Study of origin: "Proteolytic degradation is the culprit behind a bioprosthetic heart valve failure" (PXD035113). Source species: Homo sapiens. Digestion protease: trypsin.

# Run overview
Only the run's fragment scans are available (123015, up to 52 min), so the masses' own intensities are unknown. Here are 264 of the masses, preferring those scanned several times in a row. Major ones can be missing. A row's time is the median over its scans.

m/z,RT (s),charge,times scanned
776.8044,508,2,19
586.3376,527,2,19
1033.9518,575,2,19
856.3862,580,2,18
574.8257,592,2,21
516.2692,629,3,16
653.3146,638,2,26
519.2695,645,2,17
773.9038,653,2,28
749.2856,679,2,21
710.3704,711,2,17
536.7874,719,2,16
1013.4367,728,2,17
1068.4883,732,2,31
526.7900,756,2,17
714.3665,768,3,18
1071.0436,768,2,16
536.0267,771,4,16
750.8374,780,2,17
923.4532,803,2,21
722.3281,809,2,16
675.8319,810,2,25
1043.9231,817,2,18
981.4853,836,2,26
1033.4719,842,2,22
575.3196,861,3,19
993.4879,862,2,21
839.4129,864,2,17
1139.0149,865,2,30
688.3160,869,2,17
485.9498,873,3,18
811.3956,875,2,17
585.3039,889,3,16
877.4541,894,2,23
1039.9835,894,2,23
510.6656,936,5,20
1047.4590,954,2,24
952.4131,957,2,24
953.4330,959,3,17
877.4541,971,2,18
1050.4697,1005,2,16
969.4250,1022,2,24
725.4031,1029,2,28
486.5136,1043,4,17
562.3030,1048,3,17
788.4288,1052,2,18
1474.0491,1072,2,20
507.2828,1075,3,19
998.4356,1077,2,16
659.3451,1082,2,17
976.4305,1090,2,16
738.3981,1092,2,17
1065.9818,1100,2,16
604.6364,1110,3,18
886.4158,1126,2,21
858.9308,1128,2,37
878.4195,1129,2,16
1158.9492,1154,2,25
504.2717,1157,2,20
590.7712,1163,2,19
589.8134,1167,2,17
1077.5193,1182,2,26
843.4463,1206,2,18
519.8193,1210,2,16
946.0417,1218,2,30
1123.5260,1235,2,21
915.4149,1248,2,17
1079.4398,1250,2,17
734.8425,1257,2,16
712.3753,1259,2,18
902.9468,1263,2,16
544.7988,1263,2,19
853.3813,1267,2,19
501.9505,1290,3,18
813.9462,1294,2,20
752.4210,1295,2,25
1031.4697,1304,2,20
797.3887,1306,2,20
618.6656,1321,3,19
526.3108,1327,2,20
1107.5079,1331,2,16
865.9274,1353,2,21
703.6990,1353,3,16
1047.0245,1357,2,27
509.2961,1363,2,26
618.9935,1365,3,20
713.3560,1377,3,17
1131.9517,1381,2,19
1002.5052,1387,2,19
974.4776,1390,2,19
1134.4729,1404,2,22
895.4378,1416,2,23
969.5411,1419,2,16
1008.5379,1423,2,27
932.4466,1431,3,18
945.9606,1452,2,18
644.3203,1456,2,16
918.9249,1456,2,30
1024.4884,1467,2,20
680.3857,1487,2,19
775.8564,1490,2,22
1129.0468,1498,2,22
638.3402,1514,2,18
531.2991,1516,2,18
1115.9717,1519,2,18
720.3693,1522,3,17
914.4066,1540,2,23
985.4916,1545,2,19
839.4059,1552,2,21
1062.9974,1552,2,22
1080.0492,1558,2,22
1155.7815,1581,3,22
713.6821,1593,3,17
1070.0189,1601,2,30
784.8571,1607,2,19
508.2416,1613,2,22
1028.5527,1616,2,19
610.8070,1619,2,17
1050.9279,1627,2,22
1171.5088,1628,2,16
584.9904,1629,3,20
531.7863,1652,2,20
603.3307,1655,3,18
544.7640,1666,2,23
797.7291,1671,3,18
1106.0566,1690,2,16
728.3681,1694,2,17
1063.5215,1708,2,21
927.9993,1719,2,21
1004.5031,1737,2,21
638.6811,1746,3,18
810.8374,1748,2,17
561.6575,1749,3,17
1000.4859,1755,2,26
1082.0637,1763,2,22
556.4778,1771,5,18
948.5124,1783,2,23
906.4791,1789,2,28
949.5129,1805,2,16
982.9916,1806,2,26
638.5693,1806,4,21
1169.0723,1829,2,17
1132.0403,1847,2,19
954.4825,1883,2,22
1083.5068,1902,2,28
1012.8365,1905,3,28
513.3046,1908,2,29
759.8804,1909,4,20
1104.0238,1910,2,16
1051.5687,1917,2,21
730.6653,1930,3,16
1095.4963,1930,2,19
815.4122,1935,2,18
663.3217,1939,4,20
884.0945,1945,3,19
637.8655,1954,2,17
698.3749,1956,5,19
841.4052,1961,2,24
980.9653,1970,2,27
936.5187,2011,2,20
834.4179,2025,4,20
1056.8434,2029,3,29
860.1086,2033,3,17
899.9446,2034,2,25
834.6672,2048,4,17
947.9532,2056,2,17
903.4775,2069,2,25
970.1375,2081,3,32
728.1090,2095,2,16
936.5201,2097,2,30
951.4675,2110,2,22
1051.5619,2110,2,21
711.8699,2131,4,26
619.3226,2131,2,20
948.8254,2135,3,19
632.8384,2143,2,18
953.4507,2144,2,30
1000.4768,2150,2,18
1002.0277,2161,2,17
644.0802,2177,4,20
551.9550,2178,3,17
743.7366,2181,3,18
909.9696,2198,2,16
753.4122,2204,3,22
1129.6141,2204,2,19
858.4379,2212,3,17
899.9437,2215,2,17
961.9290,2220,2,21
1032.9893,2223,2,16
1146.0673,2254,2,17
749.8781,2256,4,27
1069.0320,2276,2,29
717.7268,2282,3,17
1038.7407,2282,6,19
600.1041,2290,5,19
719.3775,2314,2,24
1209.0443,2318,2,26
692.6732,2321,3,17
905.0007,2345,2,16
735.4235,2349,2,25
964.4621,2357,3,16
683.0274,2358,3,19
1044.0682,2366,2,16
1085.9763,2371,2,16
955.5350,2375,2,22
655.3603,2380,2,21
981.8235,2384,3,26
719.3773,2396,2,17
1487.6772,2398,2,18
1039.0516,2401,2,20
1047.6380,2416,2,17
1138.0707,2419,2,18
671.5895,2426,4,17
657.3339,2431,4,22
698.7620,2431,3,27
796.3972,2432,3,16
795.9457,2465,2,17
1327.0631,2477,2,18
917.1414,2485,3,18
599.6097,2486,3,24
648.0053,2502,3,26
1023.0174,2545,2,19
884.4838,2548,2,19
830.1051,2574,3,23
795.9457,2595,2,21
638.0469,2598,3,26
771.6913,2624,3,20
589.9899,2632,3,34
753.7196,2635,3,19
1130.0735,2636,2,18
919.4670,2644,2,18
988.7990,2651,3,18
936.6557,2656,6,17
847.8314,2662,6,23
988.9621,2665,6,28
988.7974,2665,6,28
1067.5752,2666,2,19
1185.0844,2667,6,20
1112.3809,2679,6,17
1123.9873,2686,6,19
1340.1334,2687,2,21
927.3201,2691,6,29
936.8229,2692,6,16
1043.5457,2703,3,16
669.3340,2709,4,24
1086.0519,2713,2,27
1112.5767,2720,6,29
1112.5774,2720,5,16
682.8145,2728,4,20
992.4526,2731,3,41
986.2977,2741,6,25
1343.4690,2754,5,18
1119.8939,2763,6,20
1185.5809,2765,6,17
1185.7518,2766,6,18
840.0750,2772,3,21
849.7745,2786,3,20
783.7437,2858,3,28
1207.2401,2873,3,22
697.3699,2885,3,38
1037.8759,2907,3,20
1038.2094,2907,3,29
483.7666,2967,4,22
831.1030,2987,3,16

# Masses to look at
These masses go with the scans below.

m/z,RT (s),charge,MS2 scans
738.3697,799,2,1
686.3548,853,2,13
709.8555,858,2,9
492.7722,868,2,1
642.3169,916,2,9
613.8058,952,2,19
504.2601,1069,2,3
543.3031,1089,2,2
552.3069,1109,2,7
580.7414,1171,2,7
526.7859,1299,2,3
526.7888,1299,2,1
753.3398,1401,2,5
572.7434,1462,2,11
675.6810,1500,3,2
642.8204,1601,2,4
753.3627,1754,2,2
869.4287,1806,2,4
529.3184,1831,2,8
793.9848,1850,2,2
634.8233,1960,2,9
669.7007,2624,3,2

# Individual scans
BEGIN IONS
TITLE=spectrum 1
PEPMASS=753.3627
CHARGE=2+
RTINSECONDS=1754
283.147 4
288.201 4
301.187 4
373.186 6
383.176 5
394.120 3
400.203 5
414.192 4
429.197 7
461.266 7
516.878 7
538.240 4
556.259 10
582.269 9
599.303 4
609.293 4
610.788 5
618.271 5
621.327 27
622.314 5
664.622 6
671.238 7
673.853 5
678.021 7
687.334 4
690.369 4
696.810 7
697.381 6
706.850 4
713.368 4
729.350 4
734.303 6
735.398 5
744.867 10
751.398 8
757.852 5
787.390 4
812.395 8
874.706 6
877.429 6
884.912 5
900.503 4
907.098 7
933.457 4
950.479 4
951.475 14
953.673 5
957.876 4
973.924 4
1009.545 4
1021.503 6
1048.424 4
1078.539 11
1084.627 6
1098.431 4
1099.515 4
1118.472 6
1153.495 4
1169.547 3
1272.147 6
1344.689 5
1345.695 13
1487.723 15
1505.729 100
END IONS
Assignments: {"b5-H2O": 538.240, "b5": 556.259, "y7-NH3": 933.457, "y7": 950.479, "y8": 1078.539, "y11": 1345.695, "prec": 1505.729}
Call: C[+57.0215]PGLQN[+0.9840]TIPWYR (0.25)

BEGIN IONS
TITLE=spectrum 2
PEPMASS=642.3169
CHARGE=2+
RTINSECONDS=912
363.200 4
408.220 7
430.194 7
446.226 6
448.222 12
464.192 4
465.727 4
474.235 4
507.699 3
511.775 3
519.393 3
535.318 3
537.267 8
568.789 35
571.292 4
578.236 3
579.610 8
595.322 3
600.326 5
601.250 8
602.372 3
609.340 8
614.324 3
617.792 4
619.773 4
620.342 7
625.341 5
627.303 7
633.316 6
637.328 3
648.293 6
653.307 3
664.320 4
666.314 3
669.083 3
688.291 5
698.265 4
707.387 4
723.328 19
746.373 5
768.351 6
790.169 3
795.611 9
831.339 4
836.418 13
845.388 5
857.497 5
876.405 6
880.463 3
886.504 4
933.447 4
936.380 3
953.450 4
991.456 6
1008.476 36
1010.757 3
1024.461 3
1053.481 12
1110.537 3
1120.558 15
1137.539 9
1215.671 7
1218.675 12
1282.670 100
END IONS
Assignments: {"y3": 408.220, "b7-NH3^2": 430.194, "b3": 448.222, "y4": 537.267, "y9^2": 568.789, "b5-H2O": 600.326, "prec-H2O^2": 633.316, "y5-H2O": 648.293, "y5": 666.314, "y6": 723.328, "y7": 836.418, "b7": 876.405, "y8-NH3": 991.456, "y8": 1008.476, "b9": 1137.539}
Call: FKD[+57.0215]LGEENFK (0.85)

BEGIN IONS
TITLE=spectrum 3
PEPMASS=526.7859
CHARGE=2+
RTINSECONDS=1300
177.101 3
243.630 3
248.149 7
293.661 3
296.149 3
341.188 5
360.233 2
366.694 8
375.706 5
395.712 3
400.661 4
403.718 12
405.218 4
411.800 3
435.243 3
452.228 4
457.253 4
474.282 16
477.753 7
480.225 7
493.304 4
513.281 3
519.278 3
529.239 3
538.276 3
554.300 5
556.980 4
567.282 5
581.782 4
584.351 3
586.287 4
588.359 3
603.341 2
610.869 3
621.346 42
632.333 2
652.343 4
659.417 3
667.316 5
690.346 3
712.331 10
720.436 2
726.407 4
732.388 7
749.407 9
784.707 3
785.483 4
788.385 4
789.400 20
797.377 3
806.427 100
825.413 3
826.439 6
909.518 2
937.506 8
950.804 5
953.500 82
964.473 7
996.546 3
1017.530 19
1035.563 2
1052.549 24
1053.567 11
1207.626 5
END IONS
Assignments: {"y3": 360.233, "y6-NH3^2": 366.694, "y7^2": 403.718, "y4-NH3": 457.253, "y4": 474.282, "int. FGQF": 480.225, "y5": 621.346, "y6-NH3": 732.388, "y6": 749.407, "y7-NH3": 789.400, "y7": 806.427, "y8": 953.500}
Call: VFGQFNGKR (0.99)

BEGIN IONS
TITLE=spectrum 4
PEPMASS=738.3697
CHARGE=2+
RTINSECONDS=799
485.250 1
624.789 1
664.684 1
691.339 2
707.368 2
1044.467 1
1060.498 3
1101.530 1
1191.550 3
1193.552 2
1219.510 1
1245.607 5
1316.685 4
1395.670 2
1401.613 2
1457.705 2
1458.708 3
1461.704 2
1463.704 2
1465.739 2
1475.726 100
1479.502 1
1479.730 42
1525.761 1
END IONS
Assignments: {"y3": 485.250, "b6": 691.339, "y9": 1044.467, "y10": 1191.550, "prec": 1475.726}
Call: K[+57.0215]VFSGDGKDFYR (0.25); else [+57.0215]-KVFSGDGKDFYR (0.05)
The doubt is over which residue is modified.

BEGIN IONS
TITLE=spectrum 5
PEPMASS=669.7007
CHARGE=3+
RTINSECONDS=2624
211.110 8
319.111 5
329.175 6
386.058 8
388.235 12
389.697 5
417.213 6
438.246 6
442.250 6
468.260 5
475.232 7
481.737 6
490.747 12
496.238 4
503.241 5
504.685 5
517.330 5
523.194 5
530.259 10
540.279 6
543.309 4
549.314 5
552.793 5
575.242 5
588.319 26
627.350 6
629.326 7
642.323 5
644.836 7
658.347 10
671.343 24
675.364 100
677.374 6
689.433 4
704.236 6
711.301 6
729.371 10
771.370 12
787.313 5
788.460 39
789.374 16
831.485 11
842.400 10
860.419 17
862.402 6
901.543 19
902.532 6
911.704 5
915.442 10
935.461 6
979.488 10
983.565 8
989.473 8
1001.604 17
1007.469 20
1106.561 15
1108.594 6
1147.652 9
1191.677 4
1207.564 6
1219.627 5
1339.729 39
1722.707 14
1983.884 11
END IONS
Assignments: {"y3-H2O": 329.175, "int. MALT": 417.213, "b5": 575.242, "y6-NH3": 658.347, "y6": 675.364, "b7-H2O": 771.370, "y7": 788.460, "b7": 789.374, "b8-H2O": 842.400, "b8": 860.419, "y8": 901.543, "a9": 979.488, "y9-NH3": 983.565, "b9-H2O": 989.473, "b9": 1007.469, "b10": 1106.561, "y10": 1147.652, "b11": 1219.627}
Call: EKDMALTAFVLISLQEAK (0.90)

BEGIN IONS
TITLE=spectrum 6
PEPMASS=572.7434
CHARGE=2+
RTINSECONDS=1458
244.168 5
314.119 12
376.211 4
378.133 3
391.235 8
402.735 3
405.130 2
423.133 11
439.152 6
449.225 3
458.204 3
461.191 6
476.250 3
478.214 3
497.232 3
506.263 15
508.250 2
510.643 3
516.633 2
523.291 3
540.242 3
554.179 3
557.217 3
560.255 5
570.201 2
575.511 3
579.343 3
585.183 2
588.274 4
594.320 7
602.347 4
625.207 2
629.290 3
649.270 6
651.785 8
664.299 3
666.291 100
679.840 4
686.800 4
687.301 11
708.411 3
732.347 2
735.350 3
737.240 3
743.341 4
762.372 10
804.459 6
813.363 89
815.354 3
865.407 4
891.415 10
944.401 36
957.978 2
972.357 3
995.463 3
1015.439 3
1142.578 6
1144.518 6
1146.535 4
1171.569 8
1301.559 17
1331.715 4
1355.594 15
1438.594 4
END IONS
Assignments: {"y2": 244.168, "b3-H2O": 314.119, "y3": 391.235, "int. FC[+57.0215]D": 423.133, "b4-H2O": 461.191, "y4": 506.263, "int. MFC[+57.0215]D": 554.179, "int. FC[+57.0215]DF": 570.201, "y5-NH3": 649.270, "y5": 666.291, "y6": 813.363, "y7": 944.401, "y8": 1015.439}
Call: EAMFC[+57.0215]DFPK (0.99)

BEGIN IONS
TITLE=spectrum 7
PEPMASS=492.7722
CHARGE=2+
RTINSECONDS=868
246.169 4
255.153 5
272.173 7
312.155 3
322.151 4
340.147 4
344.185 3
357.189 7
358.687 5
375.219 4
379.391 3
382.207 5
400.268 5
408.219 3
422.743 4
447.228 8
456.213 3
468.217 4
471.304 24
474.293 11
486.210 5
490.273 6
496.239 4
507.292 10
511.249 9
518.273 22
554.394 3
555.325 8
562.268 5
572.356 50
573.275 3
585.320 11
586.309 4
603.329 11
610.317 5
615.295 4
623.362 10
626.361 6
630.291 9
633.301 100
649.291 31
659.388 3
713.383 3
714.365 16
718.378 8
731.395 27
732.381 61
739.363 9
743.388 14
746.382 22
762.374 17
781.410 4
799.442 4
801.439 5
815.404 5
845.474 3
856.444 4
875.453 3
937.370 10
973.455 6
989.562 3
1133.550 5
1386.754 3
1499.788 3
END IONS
Assignments: {"y6-H2O^2": 357.189, "y3": 375.219, "b4": 382.207, "y7^2": 422.743, "y4": 474.293, "b5": 511.249, "y5-H2O": 585.320, "y5-NH3": 586.309, "y5": 603.329, "b6": 610.317, "y6-H2O": 713.383, "y6-NH3": 714.365, "y6": 731.395, "b7": 739.363}
Call: T[-18.0106]GLQEVEVK (0.90)

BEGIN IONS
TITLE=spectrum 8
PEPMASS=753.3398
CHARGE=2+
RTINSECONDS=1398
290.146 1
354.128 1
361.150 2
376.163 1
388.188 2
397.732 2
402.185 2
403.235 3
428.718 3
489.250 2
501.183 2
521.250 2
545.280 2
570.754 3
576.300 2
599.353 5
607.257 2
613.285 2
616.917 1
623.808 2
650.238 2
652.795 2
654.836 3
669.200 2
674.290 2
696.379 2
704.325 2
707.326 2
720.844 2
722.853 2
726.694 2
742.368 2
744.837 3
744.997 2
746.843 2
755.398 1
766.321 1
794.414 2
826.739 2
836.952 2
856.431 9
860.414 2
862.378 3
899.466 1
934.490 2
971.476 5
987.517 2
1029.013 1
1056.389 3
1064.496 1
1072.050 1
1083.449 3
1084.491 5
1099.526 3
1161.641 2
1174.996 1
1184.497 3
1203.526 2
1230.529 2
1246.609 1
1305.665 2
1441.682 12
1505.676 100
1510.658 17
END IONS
Assignments: {"y2": 290.146, "y3": 403.235, "y7^2": 428.718, "y5": 599.353, "y10^2": 623.808, "b6": 650.238, "y6-NH3": 742.368, "prec-NH3^2": 744.837, "y7": 856.431, "y8": 971.476, "y9": 1099.526, "y10": 1246.609, "prec": 1505.676}
Call: DGSFQDPC[+57.0215]PVLDR (0.85)

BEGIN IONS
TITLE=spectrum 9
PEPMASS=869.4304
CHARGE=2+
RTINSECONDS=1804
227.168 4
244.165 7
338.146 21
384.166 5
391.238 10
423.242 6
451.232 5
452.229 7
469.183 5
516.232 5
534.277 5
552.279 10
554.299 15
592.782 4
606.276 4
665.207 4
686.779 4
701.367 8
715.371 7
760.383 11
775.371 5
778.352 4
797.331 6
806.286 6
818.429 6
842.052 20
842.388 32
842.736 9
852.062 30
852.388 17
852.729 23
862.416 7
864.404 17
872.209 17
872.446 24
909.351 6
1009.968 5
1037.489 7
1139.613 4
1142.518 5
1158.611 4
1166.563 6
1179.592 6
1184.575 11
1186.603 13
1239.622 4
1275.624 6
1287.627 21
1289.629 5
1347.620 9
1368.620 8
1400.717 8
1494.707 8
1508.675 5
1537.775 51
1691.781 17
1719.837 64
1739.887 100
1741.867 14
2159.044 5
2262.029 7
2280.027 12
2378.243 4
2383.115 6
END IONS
Assignments: {"y2": 244.165, "b3": 338.146, "y3": 391.238, "b4": 451.232, "b5-H2O": 534.277, "b5": 552.279, "y4": 554.299, "b10^2": 592.782, "y5": 701.367, "y12-H2O^2": 760.383, "b7-H2O": 778.352, "b9": 1037.489, "b10-H2O": 1166.563, "b10": 1184.575, "y10": 1287.627, "b11": 1347.620, "y11": 1400.717, "b12": 1494.707, "y12": 1537.775}
Call: EAHLTEDQIFYFPK (0.99)

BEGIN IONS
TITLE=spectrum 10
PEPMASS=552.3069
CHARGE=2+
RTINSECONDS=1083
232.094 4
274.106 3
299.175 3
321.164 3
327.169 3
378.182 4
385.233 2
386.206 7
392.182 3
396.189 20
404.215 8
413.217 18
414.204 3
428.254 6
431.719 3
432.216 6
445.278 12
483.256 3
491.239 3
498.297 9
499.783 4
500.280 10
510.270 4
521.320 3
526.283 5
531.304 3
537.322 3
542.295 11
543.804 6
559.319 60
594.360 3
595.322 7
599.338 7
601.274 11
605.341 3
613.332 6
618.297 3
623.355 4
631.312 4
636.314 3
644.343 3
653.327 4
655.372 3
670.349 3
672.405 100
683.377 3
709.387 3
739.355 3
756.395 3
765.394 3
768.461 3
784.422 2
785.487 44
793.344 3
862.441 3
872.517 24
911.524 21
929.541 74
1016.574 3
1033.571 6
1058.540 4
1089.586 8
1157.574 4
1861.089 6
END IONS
Assignments: {"b3": 232.094, "int. LNNA": 413.217, "b5-H2O": 414.204, "y4-NH3": 428.254, "y4": 445.278, "y10-H2O^2": 499.783, "y10-NH3^2": 500.280, "y5-NH3": 542.295, "y5": 559.319, "y6-NH3": 655.372, "y6": 672.405, "y7-NH3": 768.461, "y7": 785.487, "y8": 872.517, "y9-H2O": 911.524, "y9": 929.541, "y10": 1016.574}
Call: SSGSLLNNAIK (0.99)

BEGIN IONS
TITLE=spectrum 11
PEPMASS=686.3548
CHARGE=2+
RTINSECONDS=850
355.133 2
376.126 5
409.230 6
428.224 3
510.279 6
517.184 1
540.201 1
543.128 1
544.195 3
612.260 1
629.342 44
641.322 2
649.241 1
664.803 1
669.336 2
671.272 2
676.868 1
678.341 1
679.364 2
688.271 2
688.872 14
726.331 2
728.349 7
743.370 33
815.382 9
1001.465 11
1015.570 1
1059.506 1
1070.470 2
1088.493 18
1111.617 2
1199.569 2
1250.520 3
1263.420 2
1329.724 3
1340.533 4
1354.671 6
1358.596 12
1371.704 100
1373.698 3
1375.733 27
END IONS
Assignments: -
Call: not identified

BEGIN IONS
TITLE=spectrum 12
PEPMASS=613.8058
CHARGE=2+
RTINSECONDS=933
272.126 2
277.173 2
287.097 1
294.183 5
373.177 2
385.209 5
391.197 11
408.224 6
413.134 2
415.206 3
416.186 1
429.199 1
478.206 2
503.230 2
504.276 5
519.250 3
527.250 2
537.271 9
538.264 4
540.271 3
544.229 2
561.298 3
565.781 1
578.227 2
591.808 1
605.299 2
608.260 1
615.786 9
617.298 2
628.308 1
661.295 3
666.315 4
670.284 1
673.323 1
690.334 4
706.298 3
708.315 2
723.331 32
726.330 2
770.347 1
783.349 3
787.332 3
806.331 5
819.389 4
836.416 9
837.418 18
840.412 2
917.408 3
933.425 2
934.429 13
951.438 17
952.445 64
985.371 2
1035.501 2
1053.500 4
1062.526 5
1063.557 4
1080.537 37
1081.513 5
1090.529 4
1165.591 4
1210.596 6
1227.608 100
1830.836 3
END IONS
Compared with scan 2, the neutral mass is about 57.02 Da lighter. Recurring here: scan 2's y3, y4, y5, y6 and y7. Moved by the same mass, divided by the ion's charge: that scan's b3 to 391.197, b7 to 819.389, y8 to 951.438, y9^2 to 540.271.
Assignments: {"y2": 294.183, "b3": 391.197, "y3": 408.224, "int. LGEE": 429.199, "b4": 504.276, "y4-H2O": 519.250, "y4": 537.271, "y9^2": 540.271, "b5": 561.298, "prec-NH3^2": 605.299, "y5": 666.315, "b6-NH3": 673.323, "b6": 690.334, "y6-NH3": 706.298, "y6": 723.331, "b7": 819.389, "y7": 836.416, "b8": 933.425, "y8-NH3": 934.429, "y8": 951.438, "y9-NH3": 1062.526}
Call: FKDLGEENFK (0.99)

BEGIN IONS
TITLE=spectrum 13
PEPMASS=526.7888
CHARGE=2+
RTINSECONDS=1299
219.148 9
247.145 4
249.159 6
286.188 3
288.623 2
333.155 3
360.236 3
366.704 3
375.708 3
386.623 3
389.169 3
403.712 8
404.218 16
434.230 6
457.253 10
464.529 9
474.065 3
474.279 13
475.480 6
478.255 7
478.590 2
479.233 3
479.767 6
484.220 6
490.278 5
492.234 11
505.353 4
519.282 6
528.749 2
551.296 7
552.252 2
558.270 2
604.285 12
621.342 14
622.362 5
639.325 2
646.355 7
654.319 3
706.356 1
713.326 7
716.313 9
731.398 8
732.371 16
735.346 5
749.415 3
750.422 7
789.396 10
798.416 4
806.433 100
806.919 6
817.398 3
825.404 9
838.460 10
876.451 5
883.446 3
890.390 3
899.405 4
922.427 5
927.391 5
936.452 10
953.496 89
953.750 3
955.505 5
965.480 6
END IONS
The same precursor as scan 3 and at about the same time. Recurring here: scan 3's y3, y4, y5, y6, y7, y7^2 and y8.
Assignments: {"a2": 219.148, "b2": 247.145, "y2-NH3": 286.188, "int. FGQ": 333.155, "y3": 360.236, "y7^2": 403.712, "y4-NH3": 457.253, "y4": 474.279, "y5": 621.342, "y6-NH3": 732.371, "y6": 749.415, "y7-NH3": 789.396, "y7": 806.433, "y8-NH3": 936.452, "y8": 953.496}
Call: VFGQFNGKR (0.99)

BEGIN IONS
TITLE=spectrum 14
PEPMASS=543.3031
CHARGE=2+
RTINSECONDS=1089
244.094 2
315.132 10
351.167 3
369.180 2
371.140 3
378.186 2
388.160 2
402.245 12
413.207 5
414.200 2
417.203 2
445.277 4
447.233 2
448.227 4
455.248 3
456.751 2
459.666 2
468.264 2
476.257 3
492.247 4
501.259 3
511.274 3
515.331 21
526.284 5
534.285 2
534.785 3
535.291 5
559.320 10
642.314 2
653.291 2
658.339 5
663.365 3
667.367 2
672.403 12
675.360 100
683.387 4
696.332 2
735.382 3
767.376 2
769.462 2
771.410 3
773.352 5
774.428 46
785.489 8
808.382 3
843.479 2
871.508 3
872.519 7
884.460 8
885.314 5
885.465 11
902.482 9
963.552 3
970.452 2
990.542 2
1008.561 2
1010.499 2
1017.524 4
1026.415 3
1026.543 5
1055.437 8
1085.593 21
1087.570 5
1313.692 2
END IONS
Assignments: {"b5": 414.200, "y4": 445.277, "prec-NH3^2": 534.785, "y5": 559.320, "y6": 672.403, "y7": 785.489, "y8": 872.519, "prec": 1085.593}
Call: SS[-18.0106]GSLLNNAIK (0.20); else S[-18.0106]SGSLLNNAIK (0.20)
The doubt is over which residue is modified.

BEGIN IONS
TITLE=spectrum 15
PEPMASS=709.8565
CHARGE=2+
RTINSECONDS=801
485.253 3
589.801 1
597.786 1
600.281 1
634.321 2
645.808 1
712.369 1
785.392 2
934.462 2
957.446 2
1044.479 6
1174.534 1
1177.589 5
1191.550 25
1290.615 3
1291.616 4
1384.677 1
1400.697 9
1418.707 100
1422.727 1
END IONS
Assignments: {"y3": 485.253, "y4": 600.281, "b6": 634.321, "y11^2": 645.808, "y6": 785.392, "b9": 934.462, "y8": 957.446, "y9": 1044.479, "y10-NH3": 1174.534, "y10": 1191.550, "y11": 1290.615, "y11 isotope": 1291.616, "prec": 1418.707}
Call: KVFSGDGKDFYR (0.99)

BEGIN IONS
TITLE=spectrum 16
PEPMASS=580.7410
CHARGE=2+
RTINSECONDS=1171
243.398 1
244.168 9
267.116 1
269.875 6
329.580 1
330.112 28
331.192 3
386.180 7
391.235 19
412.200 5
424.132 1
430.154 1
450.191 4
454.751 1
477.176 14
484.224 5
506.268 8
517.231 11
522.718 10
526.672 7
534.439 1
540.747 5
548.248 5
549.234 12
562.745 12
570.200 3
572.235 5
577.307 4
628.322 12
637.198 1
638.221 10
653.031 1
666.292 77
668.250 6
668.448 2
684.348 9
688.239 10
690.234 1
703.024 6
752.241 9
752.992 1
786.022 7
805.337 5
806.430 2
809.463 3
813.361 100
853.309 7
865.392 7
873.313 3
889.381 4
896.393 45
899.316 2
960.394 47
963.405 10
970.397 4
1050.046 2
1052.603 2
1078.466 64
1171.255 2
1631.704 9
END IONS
Relative to scan 6, the neutral mass is about 16.00 Da heavier. The peaks in common include scan 6's y2, y3, y4, y5 and y6. Moved by the same mass: scan 6's y7 to 960.394.
Assignments: {"y2": 244.168, "b3-H2O": 330.112, "y3": 391.235, "b4-H2O": 477.176, "y4": 506.268, "int. FC[+57.0215]DF": 570.200, "prec-NH3^2": 572.235, "y5": 666.292, "b6-H2O": 752.241, "y6": 813.361, "y7-CH4SO": 896.393, "b7-H2O": 899.316, "y7": 960.394}
Call: EAM[+15.9949]FC[+57.0215]DFPK (0.99)

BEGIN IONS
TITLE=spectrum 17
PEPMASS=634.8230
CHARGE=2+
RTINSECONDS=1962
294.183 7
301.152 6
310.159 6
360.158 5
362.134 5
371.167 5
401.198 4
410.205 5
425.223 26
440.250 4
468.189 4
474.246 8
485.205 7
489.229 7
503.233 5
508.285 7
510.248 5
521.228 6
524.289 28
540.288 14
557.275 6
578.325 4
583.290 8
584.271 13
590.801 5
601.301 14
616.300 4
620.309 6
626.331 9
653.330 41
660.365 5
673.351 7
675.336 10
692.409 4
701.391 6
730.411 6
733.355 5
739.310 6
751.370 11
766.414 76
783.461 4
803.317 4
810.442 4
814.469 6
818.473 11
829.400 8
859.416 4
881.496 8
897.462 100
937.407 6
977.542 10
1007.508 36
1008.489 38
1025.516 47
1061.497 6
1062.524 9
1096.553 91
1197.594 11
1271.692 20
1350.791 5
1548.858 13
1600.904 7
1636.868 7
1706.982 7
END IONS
Assignments: {"y2": 294.183, "int. TAQ": 301.152, "int. EVM": 360.158, "y3": 425.223, "b5": 503.233, "y4": 524.289, "y10-NH3^2": 590.801, "b6": 616.300, "y5": 653.330, "y6": 766.414, "y7": 897.462, "y8-H2O": 1007.508, "y8-NH3": 1008.489, "y8": 1025.516, "y9": 1096.553, "y10": 1197.594}
Call: ATAQMLEVMFK (0.99)

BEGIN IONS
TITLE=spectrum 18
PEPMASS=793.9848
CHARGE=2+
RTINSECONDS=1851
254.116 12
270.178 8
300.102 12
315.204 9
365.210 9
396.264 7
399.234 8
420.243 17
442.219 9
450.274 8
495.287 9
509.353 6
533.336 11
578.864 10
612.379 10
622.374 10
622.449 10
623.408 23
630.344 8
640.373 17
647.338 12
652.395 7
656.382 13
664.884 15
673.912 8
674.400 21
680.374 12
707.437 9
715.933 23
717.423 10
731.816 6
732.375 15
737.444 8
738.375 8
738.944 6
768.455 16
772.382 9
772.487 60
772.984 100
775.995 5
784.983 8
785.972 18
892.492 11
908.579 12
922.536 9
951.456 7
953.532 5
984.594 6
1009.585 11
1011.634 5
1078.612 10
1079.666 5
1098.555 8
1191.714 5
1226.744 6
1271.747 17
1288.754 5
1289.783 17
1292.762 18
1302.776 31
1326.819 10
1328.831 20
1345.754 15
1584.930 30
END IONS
Assignments: {"b4": 396.264, "y4": 420.243, "b5": 509.353, "y5": 533.336, "y12-NH3^2": 664.884, "y13^2": 737.444, "prec-H2O^2": 784.983, "y9": 1078.612, "y10": 1191.714, "y11-NH3": 1271.747, "y11": 1288.754}
Call: LKGPLLNK[+43.0058]FLTTAK (0.20); else LKGPLLNKFLTTAK[+43.0058] (0.10)
The doubt is over which residue is modified.

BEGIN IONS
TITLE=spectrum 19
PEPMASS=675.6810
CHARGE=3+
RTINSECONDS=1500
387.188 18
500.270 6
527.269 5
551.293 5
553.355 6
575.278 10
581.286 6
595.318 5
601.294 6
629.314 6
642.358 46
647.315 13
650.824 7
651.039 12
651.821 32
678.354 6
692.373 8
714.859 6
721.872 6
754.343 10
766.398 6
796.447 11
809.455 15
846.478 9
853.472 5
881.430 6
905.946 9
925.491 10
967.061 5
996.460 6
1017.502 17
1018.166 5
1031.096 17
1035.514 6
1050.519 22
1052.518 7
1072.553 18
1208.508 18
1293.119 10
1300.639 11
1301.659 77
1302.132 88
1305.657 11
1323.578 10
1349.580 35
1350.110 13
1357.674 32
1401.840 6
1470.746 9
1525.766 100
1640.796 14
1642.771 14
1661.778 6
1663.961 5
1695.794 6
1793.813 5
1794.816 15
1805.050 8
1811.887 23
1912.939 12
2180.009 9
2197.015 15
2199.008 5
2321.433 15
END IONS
Assignments: {"int. TGLD": 387.188, "b5": 500.270, "y4": 553.355, "y11^2": 650.824, "y13^2": 714.859, "y7": 796.447, "y17^2": 905.946, "y8": 925.491, "y9": 1072.553, "y11": 1300.639, "y12": 1357.674, "y14": 1525.766, "y15": 1640.796}
Call: ITGLDPAGPMFEGADIHKR (0.99)

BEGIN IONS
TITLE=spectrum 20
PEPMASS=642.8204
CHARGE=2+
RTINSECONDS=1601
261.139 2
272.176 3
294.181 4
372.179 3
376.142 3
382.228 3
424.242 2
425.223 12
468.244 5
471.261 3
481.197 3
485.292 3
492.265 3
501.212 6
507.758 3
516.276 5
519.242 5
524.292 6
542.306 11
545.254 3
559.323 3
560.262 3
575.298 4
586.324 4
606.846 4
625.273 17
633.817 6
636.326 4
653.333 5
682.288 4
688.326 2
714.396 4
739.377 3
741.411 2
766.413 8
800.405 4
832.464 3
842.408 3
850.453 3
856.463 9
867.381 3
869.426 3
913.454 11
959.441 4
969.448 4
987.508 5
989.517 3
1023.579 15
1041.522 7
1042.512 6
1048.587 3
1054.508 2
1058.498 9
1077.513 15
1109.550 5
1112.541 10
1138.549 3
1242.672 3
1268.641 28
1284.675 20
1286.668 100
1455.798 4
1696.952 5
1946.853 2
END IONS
Compared with scan 17, the neutral mass is about 15.99 Da heavier. Shared peaks include that scan's y2, y3, y4, y5 and y6. Shifted by that mass: that scan's y7 to 913.454, y8 to 1041.522, y9 to 1112.541.
Assignments: {"y2": 294.181, "y3": 425.223, "b5-H2O": 501.212, "y4": 524.292, "prec-H2O^2": 633.817, "y5": 653.333, "y6": 766.413, "b8-H2O": 842.408, "y7": 913.454, "y8": 1041.522, "y9": 1112.541, "b10": 1138.549}
Call: ATAQM[+15.9949]LEVMFK (0.99)

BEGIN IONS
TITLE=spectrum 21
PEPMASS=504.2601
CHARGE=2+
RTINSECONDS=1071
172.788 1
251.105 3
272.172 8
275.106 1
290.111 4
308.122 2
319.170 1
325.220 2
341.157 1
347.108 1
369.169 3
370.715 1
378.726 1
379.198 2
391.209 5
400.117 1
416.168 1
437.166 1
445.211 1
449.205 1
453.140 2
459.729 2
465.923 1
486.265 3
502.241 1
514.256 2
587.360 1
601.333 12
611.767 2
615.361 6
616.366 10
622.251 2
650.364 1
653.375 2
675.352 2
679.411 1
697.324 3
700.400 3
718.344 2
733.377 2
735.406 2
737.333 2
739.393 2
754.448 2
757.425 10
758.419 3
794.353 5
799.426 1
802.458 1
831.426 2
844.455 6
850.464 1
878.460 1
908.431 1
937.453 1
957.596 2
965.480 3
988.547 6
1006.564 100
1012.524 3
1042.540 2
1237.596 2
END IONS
Assignments: {"b2": 251.105, "y2": 272.172, "b3-H2O": 290.111, "b3": 308.122, "y5": 601.333, "y6": 700.400, "b7-H2O": 718.344, "y7": 757.425, "y8": 844.455}
Call: YSGVTLDPR (0.99)

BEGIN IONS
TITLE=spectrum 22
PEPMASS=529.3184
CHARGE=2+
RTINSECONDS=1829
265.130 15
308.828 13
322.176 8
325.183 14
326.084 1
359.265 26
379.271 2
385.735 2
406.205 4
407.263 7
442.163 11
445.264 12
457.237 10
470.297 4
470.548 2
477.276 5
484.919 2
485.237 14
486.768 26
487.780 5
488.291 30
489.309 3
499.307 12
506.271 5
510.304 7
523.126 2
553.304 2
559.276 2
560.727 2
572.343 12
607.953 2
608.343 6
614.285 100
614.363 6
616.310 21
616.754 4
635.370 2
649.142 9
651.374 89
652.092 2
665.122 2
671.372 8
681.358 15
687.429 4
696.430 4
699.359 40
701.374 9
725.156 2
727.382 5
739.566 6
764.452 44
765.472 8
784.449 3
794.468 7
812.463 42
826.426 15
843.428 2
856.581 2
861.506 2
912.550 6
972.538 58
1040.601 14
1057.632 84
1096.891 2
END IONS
Assignments: {"y3": 359.265, "a4": 379.271, "b4": 407.263, "y4-H2O": 470.297, "y5": 651.374, "a6": 671.372, "b6-H2O": 681.358, "b6": 699.359, "y6": 764.452, "b7": 812.463, "y7": 861.506, "prec": 1057.632}
Call: LT[-18.0106]PLYELVK (0.90)

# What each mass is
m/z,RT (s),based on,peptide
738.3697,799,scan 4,K[+57.0215]VFSGDGKDFYR (only a guess)
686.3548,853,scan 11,unlabelled
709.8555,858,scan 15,KVFSGDGKDFYR
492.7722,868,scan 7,T[-18.0106]GLQEVEVK
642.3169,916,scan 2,FKD[+57.0215]LGEENFK
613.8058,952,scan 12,FKDLGEENFK
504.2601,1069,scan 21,YSGVTLDPR
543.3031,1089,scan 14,SS[-18.0106]GSLLNNAIK (only a guess)
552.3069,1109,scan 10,SSGSLLNNAIK
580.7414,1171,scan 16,EAM[+15.9949]FC[+57.0215]DFPK
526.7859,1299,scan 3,VFGQFNGKR
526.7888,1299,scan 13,VFGQFNGKR
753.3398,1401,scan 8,DGSFQDPC[+57.0215]PVLDR
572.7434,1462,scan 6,EAMFC[+57.0215]DFPK
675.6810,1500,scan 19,ITGLDPAGPMFEGADIHKR
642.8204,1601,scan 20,ATAQM[+15.9949]LEVMFK
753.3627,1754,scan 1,C[+57.0215]PGLQN[+0.9840]TIPWYR (only a guess)
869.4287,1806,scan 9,EAHLTEDQIFYFPK
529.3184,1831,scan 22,LT[-18.0106]PLYELVK
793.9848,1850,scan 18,LKGPLLNK[+43.0058]FLTTAK (only a guess)
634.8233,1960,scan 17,ATAQMLEVMFK
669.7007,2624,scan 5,EKDMALTAFVLISLQEAK